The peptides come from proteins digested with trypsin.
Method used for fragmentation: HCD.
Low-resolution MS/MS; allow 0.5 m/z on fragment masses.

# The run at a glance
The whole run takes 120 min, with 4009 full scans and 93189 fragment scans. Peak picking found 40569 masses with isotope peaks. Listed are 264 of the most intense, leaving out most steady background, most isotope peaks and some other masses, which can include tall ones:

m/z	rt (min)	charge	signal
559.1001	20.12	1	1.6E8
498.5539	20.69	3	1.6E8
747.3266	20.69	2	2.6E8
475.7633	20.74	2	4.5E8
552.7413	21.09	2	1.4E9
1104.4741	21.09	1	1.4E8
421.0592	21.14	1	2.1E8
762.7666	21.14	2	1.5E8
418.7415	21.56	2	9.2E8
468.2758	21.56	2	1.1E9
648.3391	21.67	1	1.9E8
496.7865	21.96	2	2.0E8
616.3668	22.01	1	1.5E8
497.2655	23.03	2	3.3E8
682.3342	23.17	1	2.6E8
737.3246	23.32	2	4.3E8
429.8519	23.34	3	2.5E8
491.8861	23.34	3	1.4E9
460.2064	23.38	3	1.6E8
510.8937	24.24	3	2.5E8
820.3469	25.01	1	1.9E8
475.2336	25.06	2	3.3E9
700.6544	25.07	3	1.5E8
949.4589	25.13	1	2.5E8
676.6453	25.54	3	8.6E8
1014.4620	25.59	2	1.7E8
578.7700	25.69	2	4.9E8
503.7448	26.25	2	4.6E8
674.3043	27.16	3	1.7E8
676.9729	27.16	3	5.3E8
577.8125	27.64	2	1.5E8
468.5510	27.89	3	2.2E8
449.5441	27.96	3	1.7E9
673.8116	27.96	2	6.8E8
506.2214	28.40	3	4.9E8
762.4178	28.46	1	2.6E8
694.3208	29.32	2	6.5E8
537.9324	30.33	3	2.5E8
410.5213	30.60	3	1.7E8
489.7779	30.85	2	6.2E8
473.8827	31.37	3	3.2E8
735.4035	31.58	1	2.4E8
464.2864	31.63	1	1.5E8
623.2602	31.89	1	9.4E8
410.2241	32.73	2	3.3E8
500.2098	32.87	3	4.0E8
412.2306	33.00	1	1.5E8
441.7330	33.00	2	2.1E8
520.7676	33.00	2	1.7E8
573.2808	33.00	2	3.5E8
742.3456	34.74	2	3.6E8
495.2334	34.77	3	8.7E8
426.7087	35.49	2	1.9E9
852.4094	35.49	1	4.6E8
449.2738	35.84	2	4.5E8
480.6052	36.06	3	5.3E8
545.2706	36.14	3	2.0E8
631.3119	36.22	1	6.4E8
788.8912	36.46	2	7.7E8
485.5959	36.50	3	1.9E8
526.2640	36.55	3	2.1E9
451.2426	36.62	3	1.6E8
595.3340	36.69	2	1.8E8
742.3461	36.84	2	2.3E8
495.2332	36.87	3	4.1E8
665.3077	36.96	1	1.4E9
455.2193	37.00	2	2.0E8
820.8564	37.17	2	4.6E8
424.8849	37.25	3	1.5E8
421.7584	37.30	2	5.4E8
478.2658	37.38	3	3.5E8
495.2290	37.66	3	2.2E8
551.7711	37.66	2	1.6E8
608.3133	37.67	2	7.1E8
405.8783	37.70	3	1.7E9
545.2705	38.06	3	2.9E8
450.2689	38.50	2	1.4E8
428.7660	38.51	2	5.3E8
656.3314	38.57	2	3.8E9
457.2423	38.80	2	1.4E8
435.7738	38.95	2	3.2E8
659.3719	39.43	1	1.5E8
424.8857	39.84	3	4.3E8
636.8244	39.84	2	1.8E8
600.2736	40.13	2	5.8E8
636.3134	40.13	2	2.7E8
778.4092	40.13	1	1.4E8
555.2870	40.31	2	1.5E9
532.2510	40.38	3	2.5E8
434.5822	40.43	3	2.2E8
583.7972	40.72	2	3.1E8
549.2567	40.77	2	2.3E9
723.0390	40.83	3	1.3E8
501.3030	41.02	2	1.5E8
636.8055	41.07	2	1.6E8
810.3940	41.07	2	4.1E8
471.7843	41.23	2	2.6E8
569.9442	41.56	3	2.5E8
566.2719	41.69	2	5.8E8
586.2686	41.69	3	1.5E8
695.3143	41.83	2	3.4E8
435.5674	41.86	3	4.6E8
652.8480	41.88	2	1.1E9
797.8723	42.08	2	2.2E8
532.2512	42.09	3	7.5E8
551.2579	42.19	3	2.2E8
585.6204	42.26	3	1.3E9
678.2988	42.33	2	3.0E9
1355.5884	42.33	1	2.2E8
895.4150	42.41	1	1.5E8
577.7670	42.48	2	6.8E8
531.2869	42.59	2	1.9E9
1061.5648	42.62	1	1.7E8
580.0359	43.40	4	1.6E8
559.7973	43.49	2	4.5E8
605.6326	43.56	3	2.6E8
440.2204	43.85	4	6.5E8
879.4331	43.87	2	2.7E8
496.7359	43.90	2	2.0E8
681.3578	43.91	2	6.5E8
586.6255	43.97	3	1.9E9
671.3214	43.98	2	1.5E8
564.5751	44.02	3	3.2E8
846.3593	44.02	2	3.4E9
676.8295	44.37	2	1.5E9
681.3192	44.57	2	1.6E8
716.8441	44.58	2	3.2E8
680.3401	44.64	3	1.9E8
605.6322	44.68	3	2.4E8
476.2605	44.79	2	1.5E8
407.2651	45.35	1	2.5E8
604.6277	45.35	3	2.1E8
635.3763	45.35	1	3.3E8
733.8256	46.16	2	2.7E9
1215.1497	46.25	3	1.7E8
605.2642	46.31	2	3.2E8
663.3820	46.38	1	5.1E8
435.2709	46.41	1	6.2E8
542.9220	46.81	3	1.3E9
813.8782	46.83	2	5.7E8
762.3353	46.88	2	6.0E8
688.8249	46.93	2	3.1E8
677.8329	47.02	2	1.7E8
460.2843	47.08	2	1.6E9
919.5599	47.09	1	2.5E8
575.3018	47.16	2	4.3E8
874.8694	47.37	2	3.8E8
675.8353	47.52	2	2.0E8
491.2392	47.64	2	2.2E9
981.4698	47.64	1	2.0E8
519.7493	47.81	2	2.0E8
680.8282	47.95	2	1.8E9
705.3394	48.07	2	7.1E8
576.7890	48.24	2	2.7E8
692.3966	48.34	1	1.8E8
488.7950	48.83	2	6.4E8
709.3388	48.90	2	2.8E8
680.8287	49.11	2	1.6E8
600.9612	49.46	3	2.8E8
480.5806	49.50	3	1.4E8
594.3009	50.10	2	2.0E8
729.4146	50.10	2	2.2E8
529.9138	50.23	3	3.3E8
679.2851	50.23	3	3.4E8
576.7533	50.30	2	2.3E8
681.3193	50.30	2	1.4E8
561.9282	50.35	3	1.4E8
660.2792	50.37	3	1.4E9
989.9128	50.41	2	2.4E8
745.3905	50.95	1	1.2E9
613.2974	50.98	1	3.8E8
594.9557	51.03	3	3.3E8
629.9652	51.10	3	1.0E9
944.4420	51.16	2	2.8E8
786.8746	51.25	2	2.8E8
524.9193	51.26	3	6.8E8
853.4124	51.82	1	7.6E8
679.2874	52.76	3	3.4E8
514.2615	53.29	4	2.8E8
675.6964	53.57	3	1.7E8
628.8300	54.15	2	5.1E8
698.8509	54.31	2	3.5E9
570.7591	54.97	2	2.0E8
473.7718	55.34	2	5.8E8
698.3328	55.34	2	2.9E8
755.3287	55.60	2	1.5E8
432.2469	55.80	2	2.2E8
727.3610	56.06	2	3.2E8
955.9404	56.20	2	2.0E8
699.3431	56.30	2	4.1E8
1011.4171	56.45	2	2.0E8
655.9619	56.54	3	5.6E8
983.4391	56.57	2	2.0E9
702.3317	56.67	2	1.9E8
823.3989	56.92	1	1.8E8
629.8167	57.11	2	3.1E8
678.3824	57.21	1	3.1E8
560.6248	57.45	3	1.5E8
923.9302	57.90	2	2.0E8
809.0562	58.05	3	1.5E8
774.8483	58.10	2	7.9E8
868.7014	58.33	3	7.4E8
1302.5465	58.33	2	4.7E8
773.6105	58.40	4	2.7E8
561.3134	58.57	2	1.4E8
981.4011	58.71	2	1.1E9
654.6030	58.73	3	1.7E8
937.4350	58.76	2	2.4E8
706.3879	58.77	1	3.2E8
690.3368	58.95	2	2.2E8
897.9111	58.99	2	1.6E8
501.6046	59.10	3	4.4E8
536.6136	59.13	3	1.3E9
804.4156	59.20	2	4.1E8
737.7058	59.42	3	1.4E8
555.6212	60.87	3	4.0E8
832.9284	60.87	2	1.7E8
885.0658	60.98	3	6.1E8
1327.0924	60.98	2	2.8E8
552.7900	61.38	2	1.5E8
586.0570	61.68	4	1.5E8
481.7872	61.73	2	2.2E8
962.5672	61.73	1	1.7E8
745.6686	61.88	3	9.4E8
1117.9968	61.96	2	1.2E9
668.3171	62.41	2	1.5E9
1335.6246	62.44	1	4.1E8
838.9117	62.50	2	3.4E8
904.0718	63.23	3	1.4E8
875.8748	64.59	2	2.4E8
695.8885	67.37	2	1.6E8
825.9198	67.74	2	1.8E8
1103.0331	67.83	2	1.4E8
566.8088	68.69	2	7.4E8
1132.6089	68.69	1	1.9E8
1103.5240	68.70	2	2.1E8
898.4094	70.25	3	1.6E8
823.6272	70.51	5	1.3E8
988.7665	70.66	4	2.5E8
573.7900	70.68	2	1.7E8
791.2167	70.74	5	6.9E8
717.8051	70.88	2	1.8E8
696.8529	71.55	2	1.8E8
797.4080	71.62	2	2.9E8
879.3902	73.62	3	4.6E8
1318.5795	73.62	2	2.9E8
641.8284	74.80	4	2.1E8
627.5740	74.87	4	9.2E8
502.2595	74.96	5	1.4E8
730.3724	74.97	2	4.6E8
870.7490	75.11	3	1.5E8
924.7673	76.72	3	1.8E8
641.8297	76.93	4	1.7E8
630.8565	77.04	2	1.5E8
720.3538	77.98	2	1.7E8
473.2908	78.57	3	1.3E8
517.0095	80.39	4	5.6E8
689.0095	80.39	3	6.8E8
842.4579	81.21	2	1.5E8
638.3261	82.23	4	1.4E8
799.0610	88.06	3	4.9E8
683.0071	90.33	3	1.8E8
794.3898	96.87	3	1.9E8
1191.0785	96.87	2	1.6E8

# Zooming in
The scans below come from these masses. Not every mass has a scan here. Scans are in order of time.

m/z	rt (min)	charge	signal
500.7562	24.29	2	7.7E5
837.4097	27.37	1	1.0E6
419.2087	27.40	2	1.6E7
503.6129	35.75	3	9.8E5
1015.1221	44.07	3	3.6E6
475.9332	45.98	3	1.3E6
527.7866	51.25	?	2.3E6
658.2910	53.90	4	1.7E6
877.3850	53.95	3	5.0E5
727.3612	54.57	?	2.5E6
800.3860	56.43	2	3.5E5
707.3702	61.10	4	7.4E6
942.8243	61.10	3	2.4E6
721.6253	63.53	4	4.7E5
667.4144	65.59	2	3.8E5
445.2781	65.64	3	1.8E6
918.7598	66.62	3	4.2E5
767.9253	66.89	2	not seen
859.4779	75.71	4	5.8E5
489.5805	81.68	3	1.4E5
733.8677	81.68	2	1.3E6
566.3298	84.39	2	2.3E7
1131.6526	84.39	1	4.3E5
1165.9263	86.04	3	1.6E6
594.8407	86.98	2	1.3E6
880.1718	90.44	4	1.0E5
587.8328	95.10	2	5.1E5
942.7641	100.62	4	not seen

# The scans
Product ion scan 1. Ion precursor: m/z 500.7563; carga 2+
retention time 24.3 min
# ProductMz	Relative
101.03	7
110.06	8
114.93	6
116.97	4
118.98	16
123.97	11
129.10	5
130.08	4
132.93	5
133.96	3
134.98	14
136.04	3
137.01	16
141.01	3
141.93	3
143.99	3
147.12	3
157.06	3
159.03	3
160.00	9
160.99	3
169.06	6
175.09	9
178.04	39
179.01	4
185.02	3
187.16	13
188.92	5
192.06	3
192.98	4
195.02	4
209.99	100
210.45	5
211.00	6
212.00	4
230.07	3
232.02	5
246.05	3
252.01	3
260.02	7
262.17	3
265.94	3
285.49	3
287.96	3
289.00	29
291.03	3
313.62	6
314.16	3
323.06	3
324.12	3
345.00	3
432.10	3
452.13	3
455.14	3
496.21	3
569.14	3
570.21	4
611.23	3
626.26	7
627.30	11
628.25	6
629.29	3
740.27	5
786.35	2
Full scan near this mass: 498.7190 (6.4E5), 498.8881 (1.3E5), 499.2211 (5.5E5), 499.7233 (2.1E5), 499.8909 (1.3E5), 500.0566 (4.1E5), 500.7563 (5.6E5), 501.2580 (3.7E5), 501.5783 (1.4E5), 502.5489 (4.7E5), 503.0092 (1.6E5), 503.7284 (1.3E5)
Ranked matches: no peptide assigned

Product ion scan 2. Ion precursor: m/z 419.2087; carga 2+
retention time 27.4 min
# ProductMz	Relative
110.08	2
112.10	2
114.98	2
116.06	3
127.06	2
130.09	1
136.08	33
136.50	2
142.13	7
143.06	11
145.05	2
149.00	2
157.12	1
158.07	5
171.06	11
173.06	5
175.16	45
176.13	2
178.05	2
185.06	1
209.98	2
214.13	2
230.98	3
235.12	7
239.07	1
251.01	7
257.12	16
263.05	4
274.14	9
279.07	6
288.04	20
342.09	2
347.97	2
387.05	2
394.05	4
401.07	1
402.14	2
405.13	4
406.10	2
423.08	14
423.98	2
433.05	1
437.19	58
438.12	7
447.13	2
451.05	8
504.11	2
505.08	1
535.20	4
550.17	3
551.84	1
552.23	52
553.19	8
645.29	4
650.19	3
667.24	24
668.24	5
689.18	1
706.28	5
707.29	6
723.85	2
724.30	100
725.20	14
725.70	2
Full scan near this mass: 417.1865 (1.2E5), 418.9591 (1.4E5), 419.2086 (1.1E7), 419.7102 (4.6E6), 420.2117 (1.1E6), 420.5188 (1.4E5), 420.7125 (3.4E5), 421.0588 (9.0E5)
Ranked matches:
1. LGDDYVR, confident, 99%
Fragment ions: 175.16 = y1, 274.14 = y2, 437.19 = y3, 552.23 = y4, 667.24 = y5, 724.30 = y6, 171.06 = b2, 158.07 = y1-NH3, 257.12 = y2-NH3, 535.20 = y4-NH3, 650.19 = y5-NH3, 706.28 = y6-H2O, 707.29 = y6-NH3, 645.29 = b6-H2O, 143.06 = a2, 136.08 = imm Y, 438.12 = y3 iso1, 553.19 = y4 iso1, 668.24 = y5 iso1, 725.20 = y6 iso1

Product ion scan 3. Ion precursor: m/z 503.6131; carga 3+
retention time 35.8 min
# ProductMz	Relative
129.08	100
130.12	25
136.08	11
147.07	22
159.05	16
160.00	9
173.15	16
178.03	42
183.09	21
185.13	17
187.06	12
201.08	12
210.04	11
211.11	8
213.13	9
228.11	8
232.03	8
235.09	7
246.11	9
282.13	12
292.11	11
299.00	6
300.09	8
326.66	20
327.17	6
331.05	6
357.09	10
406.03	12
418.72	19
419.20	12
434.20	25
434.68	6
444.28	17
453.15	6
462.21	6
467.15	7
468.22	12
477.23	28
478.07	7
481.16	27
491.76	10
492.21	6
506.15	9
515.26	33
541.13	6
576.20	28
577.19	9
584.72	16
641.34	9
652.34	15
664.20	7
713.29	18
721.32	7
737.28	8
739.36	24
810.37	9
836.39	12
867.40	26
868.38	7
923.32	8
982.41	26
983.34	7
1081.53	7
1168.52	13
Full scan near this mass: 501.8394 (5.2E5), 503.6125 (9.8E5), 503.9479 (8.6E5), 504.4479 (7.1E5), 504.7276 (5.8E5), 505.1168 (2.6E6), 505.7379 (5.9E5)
Ranked matches:
1. KVLSVDGPHVAC[+57.0215]VK, confident, 99%
Fragment ions: 147.07 = y1, 246.11 = y2, 477.23 = y4, 576.20 = y5, 713.29 = y6, 357.09 = y6²⁺, 810.37 = y7, 867.40 = y8, 434.20 = y8²⁺, 982.41 = y9, 491.76 = y9²⁺, 1081.53 = y10, 541.13 = y10²⁺, 1168.52 = y11, 584.72 = y11²⁺, 641.34 = y12²⁺, 467.15 = b9²⁺, 129.08 = y1-H2O, 210.04 = b2-H2O, 406.03 = y3 or y7²⁺, 478.07 = y4 iso1, 577.19 = y5 iso1, 868.38 = y8 iso1, 983.34 = y9 iso1

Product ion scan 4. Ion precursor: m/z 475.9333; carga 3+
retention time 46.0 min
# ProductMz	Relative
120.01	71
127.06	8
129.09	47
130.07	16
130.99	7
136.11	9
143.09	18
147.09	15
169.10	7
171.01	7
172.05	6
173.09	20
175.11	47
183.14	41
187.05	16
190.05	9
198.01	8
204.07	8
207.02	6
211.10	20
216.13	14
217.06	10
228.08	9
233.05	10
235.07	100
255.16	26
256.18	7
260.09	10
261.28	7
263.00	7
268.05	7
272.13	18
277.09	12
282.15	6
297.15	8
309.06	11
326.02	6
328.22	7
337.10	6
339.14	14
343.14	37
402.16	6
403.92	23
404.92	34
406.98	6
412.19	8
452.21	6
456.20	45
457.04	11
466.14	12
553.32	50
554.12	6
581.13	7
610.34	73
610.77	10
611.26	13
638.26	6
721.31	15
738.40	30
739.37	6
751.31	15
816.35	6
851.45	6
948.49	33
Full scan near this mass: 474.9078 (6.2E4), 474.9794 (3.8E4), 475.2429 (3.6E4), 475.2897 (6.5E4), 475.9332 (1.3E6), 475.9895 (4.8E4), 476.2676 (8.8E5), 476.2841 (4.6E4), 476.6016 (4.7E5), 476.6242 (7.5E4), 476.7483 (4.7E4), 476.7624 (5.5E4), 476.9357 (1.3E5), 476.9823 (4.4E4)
Ranked matches:
1. DFSKPIQGPLAPR, confident, 99%
Fragment ions: 175.11 = y1, 272.13 = y2, 343.14 = y3, 456.20 = y4, 553.32 = y5, 277.09 = y5²⁺, 610.34 = y6, 738.40 = y7, 851.45 = y8, 948.49 = y9, 263.00 = b2, 816.35 = b7, 255.16 = y2-NH3, 235.07 = a2, 120.01 = imm F, 457.04 = y4 iso1, 739.37 = y7 iso1

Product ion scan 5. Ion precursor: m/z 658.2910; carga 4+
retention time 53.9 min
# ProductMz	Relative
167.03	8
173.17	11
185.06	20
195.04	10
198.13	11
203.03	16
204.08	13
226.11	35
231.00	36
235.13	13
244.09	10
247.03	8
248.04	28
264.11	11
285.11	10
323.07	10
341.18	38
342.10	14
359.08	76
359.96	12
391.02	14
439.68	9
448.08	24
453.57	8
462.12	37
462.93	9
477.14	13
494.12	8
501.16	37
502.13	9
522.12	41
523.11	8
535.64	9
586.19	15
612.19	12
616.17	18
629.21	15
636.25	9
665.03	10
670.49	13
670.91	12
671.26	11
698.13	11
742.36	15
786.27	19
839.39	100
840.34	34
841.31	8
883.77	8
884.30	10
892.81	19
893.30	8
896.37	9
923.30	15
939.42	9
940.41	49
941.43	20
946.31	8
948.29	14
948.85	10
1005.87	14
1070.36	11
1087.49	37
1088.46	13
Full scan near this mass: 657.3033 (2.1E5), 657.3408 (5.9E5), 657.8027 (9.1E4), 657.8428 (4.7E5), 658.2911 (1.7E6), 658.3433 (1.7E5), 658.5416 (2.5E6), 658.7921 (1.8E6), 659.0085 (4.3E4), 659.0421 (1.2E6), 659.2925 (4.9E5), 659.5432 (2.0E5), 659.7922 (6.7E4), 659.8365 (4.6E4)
Ranked matches:
1. DDQYVPQC[+57.0215]DDLGHFTPLQC[+57.0215]HGK, confident, 99%
Fragment ions: 204.08 = y2, 341.18 = y3, 501.16 = y4, 629.21 = y5, 742.36 = y6, 839.39 = y7, 940.41 = y8, 1087.49 = y9, 892.81 = y15²⁺, 1005.87 = y17²⁺, 670.91 = y17³⁺, 231.00 = b2, 359.08 = b3, 522.12 = b4, 896.37 = b15²⁺, 612.19 = y5-NH3, 203.03 = a2, 494.12 = a4, 359.96 = b3 iso1, 502.13 = y4 iso1, 523.11 = b4 iso1, 840.34 = y7 iso1, 941.43 = y8 iso1, 1088.46 = y9 iso1

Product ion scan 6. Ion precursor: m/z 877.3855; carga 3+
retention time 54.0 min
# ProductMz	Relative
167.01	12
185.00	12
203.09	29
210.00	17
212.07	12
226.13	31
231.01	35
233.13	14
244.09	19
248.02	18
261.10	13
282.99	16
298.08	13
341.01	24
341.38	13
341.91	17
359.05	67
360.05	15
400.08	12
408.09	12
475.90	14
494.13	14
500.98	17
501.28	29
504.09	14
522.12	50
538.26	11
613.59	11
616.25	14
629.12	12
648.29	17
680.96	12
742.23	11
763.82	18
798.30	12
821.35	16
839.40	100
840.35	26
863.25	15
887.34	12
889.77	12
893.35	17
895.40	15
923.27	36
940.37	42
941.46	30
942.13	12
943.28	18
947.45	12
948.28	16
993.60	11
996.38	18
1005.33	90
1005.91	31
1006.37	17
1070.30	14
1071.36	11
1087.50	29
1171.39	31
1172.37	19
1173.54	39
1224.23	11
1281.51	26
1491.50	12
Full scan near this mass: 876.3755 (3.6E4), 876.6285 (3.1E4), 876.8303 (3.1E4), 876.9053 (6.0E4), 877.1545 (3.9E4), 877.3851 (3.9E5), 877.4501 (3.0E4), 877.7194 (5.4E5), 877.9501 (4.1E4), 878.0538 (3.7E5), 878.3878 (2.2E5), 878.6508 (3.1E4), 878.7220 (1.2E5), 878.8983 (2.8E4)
The same neutral mass as scan 5, at another charge and at about the same time. Shared peaks include scan 5's b3, b4, y4, y5, y6, y7, y8 and y9.
Ranked matches:
1. DDQYVPQC[+57.0215]DDLGHFTPLQC[+57.0215]HGK, confident, 99%
Fragment ions: 501.28 = y4, 629.12 = y5, 742.23 = y6, 839.40 = y7, 940.37 = y8, 1087.50 = y9, 1281.51 = y11, 893.35 = y15²⁺, 1005.33 = y17²⁺, 231.01 = b2, 359.05 = b3, 522.12 = b4, 821.35 = y7-H2O, 996.38 = y17-H2O²⁺, 887.34 = b15-H2O²⁺, 203.09 = a2, 494.13 = a4, 341.01 = b3-H2O or y3, 504.09 = b4-H2O or y13³⁺, 360.05 = b3 iso1, 840.35 = y7 iso1, 941.46 = y8 iso1

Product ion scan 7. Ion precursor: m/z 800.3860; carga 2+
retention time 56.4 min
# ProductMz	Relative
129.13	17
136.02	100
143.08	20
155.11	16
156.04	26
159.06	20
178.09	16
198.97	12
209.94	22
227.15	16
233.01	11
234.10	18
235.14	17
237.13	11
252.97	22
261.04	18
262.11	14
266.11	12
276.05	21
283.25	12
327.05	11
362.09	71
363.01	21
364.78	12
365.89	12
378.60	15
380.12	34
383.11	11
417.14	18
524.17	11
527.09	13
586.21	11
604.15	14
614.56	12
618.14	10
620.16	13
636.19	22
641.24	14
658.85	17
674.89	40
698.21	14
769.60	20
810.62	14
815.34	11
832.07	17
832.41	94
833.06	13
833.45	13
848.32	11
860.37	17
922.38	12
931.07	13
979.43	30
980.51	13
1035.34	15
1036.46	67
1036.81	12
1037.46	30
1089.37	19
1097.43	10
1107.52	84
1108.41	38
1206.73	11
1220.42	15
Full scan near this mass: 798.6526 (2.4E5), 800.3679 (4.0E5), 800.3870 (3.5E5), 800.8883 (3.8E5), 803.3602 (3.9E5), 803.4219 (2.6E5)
Ranked matches:
1. DTYIAGFPVSASESR, confident, 99%
Fragment ions: 262.11 = y2, 636.19 = y6, 832.41 = y8, 979.43 = y9, 1036.46 = y10, 1107.52 = y11, 380.12 = b3, 815.34 = y8-NH3, 198.97 = b2-H2O, 362.09 = b3-H2O, 136.02 = imm Y, 363.01 = b3-H2O iso1, 980.51 = y9 iso1, 1108.41 = y11 iso1

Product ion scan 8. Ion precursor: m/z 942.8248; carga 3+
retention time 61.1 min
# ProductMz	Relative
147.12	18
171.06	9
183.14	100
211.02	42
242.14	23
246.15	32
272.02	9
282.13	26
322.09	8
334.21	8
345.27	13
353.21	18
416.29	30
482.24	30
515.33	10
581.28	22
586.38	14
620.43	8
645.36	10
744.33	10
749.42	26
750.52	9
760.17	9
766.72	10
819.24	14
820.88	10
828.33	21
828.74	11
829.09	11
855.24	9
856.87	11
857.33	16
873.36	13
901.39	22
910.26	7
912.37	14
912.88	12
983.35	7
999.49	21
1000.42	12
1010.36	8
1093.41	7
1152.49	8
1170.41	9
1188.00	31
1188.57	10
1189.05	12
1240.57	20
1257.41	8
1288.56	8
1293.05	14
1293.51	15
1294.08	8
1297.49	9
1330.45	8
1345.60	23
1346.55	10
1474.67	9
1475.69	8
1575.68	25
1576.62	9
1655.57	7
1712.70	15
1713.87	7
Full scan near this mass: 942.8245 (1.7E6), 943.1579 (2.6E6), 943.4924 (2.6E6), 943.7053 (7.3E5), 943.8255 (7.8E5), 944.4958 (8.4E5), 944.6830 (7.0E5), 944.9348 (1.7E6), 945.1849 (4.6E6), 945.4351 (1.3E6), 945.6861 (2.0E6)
Ranked matches:
1. LKPIAAEVYEHTEGSTTSYYAVAVVK, confident, 99%
Fragment ions: 147.12 = y1, 246.15 = y2, 345.27 = y3, 416.29 = y4, 515.33 = y5, 586.38 = y6, 749.42 = y7, 999.49 = y9, 1288.56 = y12, 1345.60 = y13, 1474.67 = y14, 1575.68 = y15, 1712.70 = y16, 857.33 = y16²⁺, 1152.49 = y21²⁺, 1188.00 = y22²⁺, 1293.51 = y24²⁺, 242.14 = b2, 828.33 = b23³⁺, 322.09 = b3-NH3, 912.37 = y8 or y17-H2O²⁺, 750.52 = y7 iso1, 1000.42 = y9 iso1, 1346.55 = y13 iso1, 1475.69 = y14 iso1, 1576.62 = y15 iso1, 1713.87 = y16 iso1

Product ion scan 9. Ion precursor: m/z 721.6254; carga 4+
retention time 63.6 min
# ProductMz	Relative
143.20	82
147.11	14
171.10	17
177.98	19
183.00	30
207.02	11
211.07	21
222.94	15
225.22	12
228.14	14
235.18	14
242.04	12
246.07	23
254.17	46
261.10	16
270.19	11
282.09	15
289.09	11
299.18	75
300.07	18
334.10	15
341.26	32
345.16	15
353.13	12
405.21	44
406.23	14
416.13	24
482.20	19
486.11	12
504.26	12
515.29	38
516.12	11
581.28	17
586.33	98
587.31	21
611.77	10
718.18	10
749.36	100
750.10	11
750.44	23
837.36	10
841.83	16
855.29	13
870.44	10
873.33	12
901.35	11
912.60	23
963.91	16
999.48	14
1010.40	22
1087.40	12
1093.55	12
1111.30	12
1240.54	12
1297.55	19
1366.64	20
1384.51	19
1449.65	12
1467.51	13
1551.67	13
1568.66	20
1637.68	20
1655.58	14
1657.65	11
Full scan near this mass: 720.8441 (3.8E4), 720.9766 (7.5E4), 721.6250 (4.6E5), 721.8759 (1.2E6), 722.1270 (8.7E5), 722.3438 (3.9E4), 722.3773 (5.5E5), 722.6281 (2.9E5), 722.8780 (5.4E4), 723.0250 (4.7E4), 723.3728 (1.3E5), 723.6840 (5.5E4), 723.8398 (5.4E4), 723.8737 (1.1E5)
Ranked matches:
1. [+57.0215]-LKPIAAEVYEHTEGSTTSYYAVAVVK, doubtful, 25%
Fragment ions: 147.11 = y1, 246.07 = y2, 345.16 = y3, 416.13 = y4, 515.29 = y5, 586.33 = y6, 749.36 = y7, 999.48 = y9, 171.10 = b1, 299.18 = b2, 841.83 = b15²⁺, 228.14 = y2-H2O, 282.09 = b2-NH3, 143.20 = a1, 912.60 = y8 or y17-H2O²⁺, 516.12 = y5 iso1, 587.31 = y6 iso1

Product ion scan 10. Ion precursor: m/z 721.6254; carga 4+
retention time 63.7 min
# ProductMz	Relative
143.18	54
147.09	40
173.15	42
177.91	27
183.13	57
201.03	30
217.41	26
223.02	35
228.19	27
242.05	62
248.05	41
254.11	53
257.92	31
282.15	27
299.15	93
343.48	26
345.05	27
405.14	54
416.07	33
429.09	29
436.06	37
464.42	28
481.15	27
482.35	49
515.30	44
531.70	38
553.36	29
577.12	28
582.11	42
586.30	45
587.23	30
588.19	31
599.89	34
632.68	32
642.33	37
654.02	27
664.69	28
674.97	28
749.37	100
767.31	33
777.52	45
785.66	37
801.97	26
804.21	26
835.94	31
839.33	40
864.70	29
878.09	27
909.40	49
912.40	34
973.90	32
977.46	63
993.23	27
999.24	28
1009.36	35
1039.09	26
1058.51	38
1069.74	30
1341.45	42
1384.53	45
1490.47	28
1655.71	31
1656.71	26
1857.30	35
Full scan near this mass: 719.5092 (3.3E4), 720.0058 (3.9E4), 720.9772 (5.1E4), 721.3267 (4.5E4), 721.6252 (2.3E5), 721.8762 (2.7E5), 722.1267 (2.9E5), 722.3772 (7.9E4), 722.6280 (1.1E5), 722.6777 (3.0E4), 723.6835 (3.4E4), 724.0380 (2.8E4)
Ranked matches:
1. [+57.0215]-LKPIAAEVYEHTEGSTTSYYAVAVVK, doubtful, 15%
2. LK[+57.0215]PIAAEVYEHTEGSTTSYYAVAVVK, doubtful, 5%
3. LKPIAAEVYEH[+57.0215]TEGSTTSYYAVAVVK, doubtful, 5%
The fragments leave the site open.
Fragment ions for the first candidate: 147.09 = y1, 345.05 = y3, 173.15 = y3²⁺, 416.07 = y4, 515.30 = y5, 586.30 = y6, 749.37 = y7, 912.40 = y8, 299.15 = b2, 228.19 = y2-H2O, 282.15 = b2-NH3, 977.46 = b18-H2O²⁺, 143.18 = a1, 664.69 = y13-NH3²⁺ or y13-H2O²⁺

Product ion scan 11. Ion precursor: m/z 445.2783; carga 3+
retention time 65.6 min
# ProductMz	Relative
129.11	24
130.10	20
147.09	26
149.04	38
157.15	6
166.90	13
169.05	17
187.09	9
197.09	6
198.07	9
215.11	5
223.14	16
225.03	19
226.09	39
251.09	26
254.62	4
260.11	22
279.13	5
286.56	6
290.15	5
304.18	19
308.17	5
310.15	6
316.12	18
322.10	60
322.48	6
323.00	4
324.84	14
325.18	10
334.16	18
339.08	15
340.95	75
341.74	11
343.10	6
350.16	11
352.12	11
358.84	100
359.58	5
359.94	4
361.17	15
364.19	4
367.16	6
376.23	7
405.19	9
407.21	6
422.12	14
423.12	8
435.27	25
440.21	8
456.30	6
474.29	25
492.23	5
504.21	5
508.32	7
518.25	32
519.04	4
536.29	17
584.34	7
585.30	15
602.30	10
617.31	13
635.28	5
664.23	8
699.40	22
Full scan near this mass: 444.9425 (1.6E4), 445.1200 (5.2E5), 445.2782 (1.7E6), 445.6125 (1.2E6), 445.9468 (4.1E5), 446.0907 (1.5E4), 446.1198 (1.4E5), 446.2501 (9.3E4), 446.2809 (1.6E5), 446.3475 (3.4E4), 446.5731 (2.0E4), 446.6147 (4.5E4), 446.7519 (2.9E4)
Ranked matches:
1. AIHLTVPQLTLK, confident, 99%
Fragment ions: 147.09 = y1, 260.11 = y2, 361.17 = y3, 474.29 = y4, 602.30 = y5, 699.40 = y6, 350.16 = y6²⁺, 322.10 = b3, 435.27 = b4, 536.29 = b5, 635.28 = b6, 129.11 = y1-H2O, 456.30 = y4-H2O, 584.34 = y5-H2O, 304.18 = b3-H2O, 518.25 = b5-H2O, 617.31 = b6-H2O, 157.15 = a2, 407.21 = a4, 508.32 = a5, 585.30 = y5-NH3 or b11-H2O²⁺

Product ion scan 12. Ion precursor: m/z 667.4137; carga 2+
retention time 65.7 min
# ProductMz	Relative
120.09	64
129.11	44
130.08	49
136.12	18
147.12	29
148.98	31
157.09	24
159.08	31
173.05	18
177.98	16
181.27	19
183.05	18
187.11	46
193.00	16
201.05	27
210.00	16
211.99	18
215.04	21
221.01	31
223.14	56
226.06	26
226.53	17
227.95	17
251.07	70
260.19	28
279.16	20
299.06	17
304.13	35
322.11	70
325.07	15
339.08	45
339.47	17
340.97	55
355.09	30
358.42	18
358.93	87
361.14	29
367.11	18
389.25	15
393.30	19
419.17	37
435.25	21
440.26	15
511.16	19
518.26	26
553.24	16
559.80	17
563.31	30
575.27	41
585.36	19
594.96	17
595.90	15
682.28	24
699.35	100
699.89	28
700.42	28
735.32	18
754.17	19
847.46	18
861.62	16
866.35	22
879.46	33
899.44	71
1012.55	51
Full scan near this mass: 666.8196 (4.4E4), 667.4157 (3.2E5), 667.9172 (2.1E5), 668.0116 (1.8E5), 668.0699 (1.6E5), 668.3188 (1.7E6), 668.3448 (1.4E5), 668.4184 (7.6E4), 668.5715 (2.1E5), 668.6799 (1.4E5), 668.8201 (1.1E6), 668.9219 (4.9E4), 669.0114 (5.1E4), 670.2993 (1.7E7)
The same neutral mass as scan 11, in a different charge state and at about the same time. Recurring here: that scan's b3, b4, y1, y2, y3 and y6.
Ranked matches:
1. AIHLTVPQLTLK, confident, 99%
Fragment ions: 147.12 = y1, 260.19 = y2, 361.14 = y3, 699.35 = y6, 899.44 = y8, 1012.55 = y9, 575.27 = y10²⁺, 322.11 = b3, 435.25 = b4, 129.11 = y1-H2O, 304.13 = b3-H2O, 518.26 = b5-H2O, 157.09 = a2

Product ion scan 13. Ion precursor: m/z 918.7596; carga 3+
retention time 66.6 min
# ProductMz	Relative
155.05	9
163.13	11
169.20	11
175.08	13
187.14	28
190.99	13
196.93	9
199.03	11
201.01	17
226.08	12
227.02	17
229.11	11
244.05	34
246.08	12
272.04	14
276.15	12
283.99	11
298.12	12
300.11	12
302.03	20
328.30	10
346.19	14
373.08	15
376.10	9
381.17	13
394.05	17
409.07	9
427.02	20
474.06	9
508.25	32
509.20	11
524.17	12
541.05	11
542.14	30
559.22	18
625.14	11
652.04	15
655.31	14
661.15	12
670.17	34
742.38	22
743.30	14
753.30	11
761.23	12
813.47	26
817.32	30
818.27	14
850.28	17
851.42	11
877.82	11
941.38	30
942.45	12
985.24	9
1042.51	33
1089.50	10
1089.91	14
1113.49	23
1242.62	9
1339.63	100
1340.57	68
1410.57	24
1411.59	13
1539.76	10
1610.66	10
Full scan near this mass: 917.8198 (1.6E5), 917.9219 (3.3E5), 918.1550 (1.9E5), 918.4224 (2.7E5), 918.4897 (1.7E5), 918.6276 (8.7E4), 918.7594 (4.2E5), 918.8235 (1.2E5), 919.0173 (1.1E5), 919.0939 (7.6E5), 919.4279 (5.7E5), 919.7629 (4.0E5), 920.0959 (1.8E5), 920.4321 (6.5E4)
Ranked matches:
1. [-17.0265]-QEGEDQFVEVAEAPEATQASFPVHR, confident, 99%
Fragment ions: 175.08 = y1, 508.25 = y4, 655.31 = y5, 328.30 = y5²⁺, 742.38 = y6, 813.47 = y7, 941.38 = y8, 1042.51 = y9, 1113.49 = y10, 1242.62 = y11, 1339.63 = y12, 1410.57 = y13, 1539.76 = y14, 1610.66 = y15, 298.12 = b3, 427.02 = b4, 542.14 = b5, 670.17 = b6, 817.32 = b7, 524.17 = b5-H2O, 409.07 = b4-H2O or b7²⁺, 509.20 = y4 iso1, 743.30 = y6 iso1, 818.27 = b7 iso1, 942.45 = y8 iso1, 1340.57 = y12 iso1, 1411.59 = y13 iso1

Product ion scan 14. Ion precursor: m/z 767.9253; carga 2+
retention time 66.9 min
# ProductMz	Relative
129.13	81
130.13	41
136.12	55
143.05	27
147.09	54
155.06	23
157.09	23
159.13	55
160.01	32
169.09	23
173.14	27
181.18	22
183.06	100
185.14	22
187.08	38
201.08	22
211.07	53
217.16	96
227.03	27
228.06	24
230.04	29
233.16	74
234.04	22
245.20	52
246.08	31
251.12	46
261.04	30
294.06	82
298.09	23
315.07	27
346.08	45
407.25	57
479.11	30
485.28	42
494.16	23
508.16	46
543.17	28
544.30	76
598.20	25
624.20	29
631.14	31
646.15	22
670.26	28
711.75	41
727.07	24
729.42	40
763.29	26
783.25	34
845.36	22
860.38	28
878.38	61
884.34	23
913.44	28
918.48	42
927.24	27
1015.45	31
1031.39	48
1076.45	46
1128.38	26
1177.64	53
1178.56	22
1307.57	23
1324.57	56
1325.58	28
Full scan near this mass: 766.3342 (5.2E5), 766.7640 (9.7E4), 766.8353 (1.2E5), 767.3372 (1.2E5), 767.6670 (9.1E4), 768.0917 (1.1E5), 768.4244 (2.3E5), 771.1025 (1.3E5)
Ranked matches:
1. IPFTYQQLHIFK, confident, 99%
Fragment ions: 147.09 = y1, 294.06 = y2, 407.25 = y3, 544.30 = y4, 913.44 = y7, 1076.45 = y8, 1177.64 = y9, 1324.57 = y10, 211.07 = b2, 878.38 = b7, 129.13 = y1-H2O, 1307.57 = y10-NH3, 860.38 = b7-H2O, 183.06 = a2, 136.12 = imm Y, 1178.56 = y9 iso1, 1325.58 = y10 iso1

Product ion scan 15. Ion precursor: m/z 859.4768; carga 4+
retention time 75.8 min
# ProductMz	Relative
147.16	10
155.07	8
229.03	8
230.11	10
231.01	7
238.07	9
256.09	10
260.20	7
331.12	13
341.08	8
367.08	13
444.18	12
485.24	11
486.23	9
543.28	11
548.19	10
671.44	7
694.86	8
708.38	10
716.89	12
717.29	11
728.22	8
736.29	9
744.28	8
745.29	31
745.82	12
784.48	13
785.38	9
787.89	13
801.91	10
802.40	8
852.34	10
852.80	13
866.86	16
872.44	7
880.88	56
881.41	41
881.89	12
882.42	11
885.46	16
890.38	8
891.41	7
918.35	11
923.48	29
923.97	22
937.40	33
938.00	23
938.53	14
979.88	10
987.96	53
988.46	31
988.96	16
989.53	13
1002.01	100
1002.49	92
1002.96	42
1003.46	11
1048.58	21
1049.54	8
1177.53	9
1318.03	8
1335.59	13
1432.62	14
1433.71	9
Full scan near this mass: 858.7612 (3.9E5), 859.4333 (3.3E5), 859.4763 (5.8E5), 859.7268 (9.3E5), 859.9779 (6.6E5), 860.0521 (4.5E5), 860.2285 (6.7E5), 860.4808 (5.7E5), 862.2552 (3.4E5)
Ranked matches:
1. EVVPRPRPGVTEATITGLEPGTEYTIQVIALK, confident, 99%
Fragment ions: 147.16 = y1, 260.20 = y2, 331.12 = y3, 444.18 = y4, 543.28 = y5, 671.44 = y6, 784.48 = y7, 885.46 = y8, 1048.58 = y9, 1177.53 = y10, 1335.59 = y12, 1432.62 = y13, 716.89 = y13²⁺, 866.86 = y16²⁺, 229.03 = b2, 988.46 = b9, 694.86 = b13²⁺, 745.29 = b14²⁺, 801.91 = b15²⁺, 852.80 = b16²⁺, 880.88 = b17²⁺, 937.40 = b18²⁺, 1002.01 = b19²⁺, 1049.54 = y9 iso1, 1433.71 = y13 iso1

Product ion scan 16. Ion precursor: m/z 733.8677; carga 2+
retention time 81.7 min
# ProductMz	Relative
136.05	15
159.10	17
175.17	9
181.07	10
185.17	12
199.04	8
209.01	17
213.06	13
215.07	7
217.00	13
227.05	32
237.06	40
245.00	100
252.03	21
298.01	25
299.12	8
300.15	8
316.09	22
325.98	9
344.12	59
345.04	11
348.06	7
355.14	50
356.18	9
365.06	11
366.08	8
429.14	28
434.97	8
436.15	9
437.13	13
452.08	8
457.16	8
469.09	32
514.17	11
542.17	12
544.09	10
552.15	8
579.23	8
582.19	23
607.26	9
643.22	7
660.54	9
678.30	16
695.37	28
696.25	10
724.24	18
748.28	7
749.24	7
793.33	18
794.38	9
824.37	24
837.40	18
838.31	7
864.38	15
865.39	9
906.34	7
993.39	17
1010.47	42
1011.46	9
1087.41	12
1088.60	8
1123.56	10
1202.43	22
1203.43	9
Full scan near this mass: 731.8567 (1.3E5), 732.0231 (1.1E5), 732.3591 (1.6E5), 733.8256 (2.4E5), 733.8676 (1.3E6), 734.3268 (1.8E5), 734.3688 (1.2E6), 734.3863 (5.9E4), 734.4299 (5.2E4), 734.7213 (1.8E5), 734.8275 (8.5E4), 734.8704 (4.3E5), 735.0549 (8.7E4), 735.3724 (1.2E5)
Ranked matches:
1. EDVIWELLNHAQ, confident, 99%
Fragment ions: 355.14 = y3, 469.09 = y4, 582.19 = y5, 695.37 = y6, 348.06 = y6²⁺, 824.37 = y7, 1010.47 = y8, 1123.56 = y9, 245.00 = b2, 344.12 = b3, 457.16 = b4, 643.22 = b5, 678.30 = y6-NH3, 993.39 = y8-NH3, 227.05 = b2-H2O, 217.00 = a2, 316.09 = a3, 429.14 = a4, 159.10 = imm W, 356.18 = y3 iso1, 696.25 = y6 iso1, 1011.46 = y8 iso1

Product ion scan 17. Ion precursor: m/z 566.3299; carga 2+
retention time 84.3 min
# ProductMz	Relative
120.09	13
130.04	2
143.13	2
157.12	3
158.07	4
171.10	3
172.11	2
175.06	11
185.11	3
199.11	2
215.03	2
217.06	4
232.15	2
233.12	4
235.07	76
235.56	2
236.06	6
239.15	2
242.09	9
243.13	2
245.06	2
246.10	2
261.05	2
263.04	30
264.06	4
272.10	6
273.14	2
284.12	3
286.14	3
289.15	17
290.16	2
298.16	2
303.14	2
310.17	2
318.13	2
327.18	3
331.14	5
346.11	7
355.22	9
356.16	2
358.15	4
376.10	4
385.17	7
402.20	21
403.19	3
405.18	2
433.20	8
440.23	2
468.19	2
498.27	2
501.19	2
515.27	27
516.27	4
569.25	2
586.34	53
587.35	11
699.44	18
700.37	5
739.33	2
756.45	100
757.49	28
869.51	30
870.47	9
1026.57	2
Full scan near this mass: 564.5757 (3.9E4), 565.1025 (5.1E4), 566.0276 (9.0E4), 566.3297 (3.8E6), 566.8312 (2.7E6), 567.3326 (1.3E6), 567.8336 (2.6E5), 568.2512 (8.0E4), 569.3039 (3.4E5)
Ranked matches:
1. DFLGLALLGGR, confident, 99%
Fragment ions: 175.06 = y1, 232.15 = y2, 289.15 = y3, 402.20 = y4, 515.27 = y5, 586.34 = y6, 699.44 = y7, 756.45 = y8, 869.51 = y9, 263.04 = b2, 376.10 = b3, 433.20 = b4, 157.12 = y1-H2O, 158.07 = y1-NH3, 215.03 = y2-NH3, 272.10 = y3-NH3, 385.17 = y4-NH3, 739.33 = y8-NH3, 245.06 = b2-H2O, 358.15 = b3-H2O, 235.07 = a2, 120.09 = imm F, 403.19 = y4 iso1, 516.27 = y5 iso1, 587.35 = y6 iso1, 700.37 = y7 iso1, 757.49 = y8 iso1, 870.47 = y9 iso1

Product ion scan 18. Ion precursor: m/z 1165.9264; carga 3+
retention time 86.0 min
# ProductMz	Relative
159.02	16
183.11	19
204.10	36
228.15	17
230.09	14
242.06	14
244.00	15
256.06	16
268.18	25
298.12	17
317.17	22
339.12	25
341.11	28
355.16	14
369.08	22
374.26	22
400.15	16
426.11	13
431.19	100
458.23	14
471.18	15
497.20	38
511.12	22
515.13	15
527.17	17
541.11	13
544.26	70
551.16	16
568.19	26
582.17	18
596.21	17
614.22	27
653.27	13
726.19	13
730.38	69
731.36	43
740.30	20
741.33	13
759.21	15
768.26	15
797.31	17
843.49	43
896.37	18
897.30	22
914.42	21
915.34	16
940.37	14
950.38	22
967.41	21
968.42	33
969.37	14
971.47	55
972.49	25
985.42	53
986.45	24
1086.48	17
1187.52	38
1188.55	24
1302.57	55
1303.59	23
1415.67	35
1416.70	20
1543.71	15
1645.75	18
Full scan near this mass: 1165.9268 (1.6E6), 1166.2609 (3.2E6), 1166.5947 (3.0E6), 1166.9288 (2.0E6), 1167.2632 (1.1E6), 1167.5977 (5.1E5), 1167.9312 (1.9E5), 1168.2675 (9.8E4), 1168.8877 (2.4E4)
Ranked matches:
1. EGSLQVGNEAPVTGSSPLGATQLDTDGALWLGGLGK, confident, 99%
Fragment ions: 204.10 = y2, 317.17 = y3, 374.26 = y4, 431.19 = y5, 544.26 = y6, 730.38 = y7, 843.49 = y8, 971.47 = y10, 1086.48 = y11, 1187.52 = y12, 1302.57 = y13, 1415.67 = y14, 1543.71 = y15, 515.13 = b5, 614.22 = b6, 985.42 = b10, 527.17 = y6-NH3, 256.06 = b3-H2O, 369.08 = b4-H2O, 497.20 = b5-H2O, 596.21 = b6-H2O, 653.27 = b7-H2O, 768.26 = b8-NH3, 897.30 = b9-NH3, 967.41 = b10-H2O, 896.37 = b9-H2O or y9-H2O, 914.42 = y9 or b9, 968.42 = b21-H2O²⁺ or b10-NH3, 972.49 = y10 iso1, 986.45 = b10 iso1, 1188.55 = y12 iso1, 1303.59 = y13 iso1, 1416.70 = y14 iso1

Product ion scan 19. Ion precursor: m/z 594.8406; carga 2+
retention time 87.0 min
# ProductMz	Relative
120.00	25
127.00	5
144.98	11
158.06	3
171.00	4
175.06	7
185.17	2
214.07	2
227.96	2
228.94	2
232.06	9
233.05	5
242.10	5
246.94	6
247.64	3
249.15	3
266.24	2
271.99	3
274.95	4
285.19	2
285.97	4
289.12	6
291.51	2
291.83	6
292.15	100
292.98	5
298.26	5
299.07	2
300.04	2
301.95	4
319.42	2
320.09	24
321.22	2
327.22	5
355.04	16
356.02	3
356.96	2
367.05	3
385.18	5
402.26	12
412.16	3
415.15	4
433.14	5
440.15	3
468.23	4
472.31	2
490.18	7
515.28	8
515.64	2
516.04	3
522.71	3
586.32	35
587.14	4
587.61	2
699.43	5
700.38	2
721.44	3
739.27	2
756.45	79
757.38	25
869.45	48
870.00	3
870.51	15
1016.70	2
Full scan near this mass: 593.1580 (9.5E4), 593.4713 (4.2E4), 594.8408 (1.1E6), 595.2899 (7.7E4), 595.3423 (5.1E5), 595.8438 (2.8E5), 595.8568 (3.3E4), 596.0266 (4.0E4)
Relative to scan 17, the neutral mass is about 57.02 Da heavier. The peaks in common include that scan's y2, y3, y4, y5, y6, y7, y8 and y9. Moved by the same mass: that scan's b2 to 320.09, b3 to 433.14, b4 to 490.18.
Ranked matches:
1. [+57.0215]-DFLGLALLGGR, tentative, 60%
2. D[+57.0215]FLGLALLGGR, doubtful, 30%
The fragments leave the site open.
Fragment ions for the first candidate: 175.06 = y1, 232.06 = y2, 289.12 = y3, 402.26 = y4, 515.28 = y5, 586.32 = y6, 699.43 = y7, 756.45 = y8, 869.45 = y9, 1016.70 = y10, 320.09 = b2, 433.14 = b3, 490.18 = b4, 158.06 = y1-NH3, 214.07 = y2-H2O, 385.18 = y4-NH3, 415.15 = b3-H2O, 472.31 = b4-H2O, 144.98 = a1, 292.15 = a2, 120.00 = imm F, 587.14 = y6 iso1, 700.38 = y7 iso1, 757.38 = y8 iso1

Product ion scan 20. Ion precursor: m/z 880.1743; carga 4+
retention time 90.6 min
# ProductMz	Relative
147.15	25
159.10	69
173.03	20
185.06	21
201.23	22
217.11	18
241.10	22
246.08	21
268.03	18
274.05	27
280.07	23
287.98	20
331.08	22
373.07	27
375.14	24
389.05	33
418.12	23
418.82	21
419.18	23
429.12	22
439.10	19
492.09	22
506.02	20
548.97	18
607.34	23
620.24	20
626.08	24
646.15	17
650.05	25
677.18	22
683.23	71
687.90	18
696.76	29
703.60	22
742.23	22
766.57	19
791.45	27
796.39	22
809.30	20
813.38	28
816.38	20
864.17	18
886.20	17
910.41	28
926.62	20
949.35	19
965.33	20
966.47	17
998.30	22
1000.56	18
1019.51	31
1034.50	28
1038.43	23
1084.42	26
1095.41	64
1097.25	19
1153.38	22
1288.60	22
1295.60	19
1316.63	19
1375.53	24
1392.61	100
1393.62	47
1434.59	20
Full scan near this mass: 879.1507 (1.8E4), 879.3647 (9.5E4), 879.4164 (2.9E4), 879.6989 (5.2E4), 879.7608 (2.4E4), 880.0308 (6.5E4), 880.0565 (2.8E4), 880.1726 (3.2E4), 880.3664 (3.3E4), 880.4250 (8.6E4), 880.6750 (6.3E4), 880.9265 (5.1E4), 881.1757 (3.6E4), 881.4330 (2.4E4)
Ranked matches:
1. SAESWAETC[+57.0215]LWEHGPASLLPSIGQNLGAHWGR, fairly confident, 90%
Fragment ions: 418.12 = y3, 683.23 = y6, 796.39 = y7, 910.41 = y8, 1038.43 = y9, 1095.41 = y10, 1295.60 = y12, 1392.61 = y13, 696.76 = y13²⁺, 1034.50 = y20²⁺, 886.20 = y24³⁺, 287.98 = b3, 375.14 = b4, 159.10 = imm W, 1393.62 = y13 iso1

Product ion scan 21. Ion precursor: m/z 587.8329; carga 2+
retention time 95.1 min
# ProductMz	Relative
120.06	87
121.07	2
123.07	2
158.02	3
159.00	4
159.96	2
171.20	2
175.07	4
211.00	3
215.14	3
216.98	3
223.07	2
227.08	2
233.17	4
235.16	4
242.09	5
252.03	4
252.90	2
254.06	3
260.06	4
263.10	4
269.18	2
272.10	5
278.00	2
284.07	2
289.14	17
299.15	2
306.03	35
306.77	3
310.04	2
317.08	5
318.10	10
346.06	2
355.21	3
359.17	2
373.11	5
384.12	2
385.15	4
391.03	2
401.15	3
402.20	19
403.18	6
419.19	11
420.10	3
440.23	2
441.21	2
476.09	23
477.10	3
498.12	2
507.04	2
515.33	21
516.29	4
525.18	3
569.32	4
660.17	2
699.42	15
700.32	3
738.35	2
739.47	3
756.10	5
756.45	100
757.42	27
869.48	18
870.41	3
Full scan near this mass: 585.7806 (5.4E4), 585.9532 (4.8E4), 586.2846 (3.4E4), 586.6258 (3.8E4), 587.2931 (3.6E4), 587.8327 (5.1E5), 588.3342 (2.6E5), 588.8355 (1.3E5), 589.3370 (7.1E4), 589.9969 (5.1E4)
Relative to scan 17, this peptide measures about 43.01 Da heavier. Recurring here: that scan's y1, y3, y4, y5, y7, y8 and y9. Moved by the same mass: scan 17's b2 to 306.03, b3 to 419.19, b4 to 476.09.
Ranked matches:
1. [+43.0058]-DFLGLALLGGR, fairly confident, 90%
Fragment ions: 175.07 = y1, 289.14 = y3, 402.20 = y4, 515.33 = y5, 699.42 = y7, 756.45 = y8, 869.48 = y9, 159.00 = b1, 306.03 = b2, 419.19 = b3, 476.09 = b4, 158.02 = y1-NH3, 215.14 = y2-NH3, 272.10 = y3-NH3, 384.12 = y4-H2O, 385.15 = y4-NH3, 569.32 = y6-NH3, 739.47 = y8-NH3, 401.15 = b3-H2O, 120.06 = imm F, 403.18 = y4 iso1, 420.10 = b3 iso1, 477.10 = b4 iso1, 516.29 = y5 iso1, 700.32 = y7 iso1, 757.42 = y8 iso1, 870.41 = y9 iso1

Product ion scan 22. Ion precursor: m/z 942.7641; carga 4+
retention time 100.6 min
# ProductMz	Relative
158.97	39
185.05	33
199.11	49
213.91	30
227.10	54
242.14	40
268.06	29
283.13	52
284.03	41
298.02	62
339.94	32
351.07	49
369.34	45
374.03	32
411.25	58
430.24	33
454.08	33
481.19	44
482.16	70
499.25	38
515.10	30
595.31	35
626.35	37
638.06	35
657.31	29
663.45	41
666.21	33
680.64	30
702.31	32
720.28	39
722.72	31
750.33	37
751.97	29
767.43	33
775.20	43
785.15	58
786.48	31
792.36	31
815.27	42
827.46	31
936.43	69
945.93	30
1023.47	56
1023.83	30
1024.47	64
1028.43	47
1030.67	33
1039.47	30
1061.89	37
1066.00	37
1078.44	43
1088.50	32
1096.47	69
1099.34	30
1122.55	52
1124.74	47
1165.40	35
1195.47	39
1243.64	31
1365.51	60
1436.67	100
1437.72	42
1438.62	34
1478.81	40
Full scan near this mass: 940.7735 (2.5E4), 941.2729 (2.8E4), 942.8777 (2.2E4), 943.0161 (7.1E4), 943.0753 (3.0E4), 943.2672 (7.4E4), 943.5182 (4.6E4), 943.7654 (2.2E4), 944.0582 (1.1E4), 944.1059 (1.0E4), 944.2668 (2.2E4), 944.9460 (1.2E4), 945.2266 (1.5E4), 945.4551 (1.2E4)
Ranked matches:
1. LLILAAPPVGNIGDC[+57.0215]SVVSTIQLADQVSPHLLDVSR, fairly confident, 90%
Fragment ions: 702.31 = y6, 936.43 = y8, 1023.47 = y9, 1122.55 = y10, 1365.51 = y12, 1436.67 = y13, 1039.47 = y19²⁺, 227.10 = b2, 595.31 = b6, 199.11 = a2, 1437.72 = y13 iso1

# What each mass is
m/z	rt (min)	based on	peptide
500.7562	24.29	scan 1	unknown
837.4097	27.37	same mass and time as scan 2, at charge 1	LGDDYVR
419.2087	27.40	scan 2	LGDDYVR
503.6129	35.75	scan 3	KVLSVDGPHVAC[+57.0215]VK
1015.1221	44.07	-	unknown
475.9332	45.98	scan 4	DFSKPIQGPLAPR
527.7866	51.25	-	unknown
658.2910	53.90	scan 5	DDQYVPQC[+57.0215]DDLGHFTPLQC[+57.0215]HGK
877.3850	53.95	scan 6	DDQYVPQC[+57.0215]DDLGHFTPLQC[+57.0215]HGK
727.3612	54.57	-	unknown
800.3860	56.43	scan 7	DTYIAGFPVSASESR
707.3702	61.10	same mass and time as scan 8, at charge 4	LKPIAAEVYEHTEGSTTSYYAVAVVK
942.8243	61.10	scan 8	LKPIAAEVYEHTEGSTTSYYAVAVVK
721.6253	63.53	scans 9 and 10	[+57.0215]-LKPIAAEVYEHTEGSTTSYYAVAVVK (only a guess)
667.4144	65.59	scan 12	AIHLTVPQLTLK
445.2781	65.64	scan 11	AIHLTVPQLTLK
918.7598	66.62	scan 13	[-17.0265]-QEGEDQFVEVAEAPEATQASFPVHR
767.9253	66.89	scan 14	IPFTYQQLHIFK
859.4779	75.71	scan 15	EVVPRPRPGVTEATITGLEPGTEYTIQVIALK
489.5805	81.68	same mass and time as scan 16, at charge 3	EDVIWELLNHAQ
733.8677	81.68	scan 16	EDVIWELLNHAQ
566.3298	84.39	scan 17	DFLGLALLGGR
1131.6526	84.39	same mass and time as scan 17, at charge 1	DFLGLALLGGR
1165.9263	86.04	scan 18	EGSLQVGNEAPVTGSSPLGATQLDTDGALWLGGLGK
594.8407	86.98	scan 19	[+57.0215]-DFLGLALLGGR (site uncertain)
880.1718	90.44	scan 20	SAESWAETC[+57.0215]LWEHGPASLLPSIGQNLGAHWGR
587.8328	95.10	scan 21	[+43.0058]-DFLGLALLGGR
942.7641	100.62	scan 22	LLILAAPPVGNIGDC[+57.0215]SVVSTIQLADQVSPHLLDVSR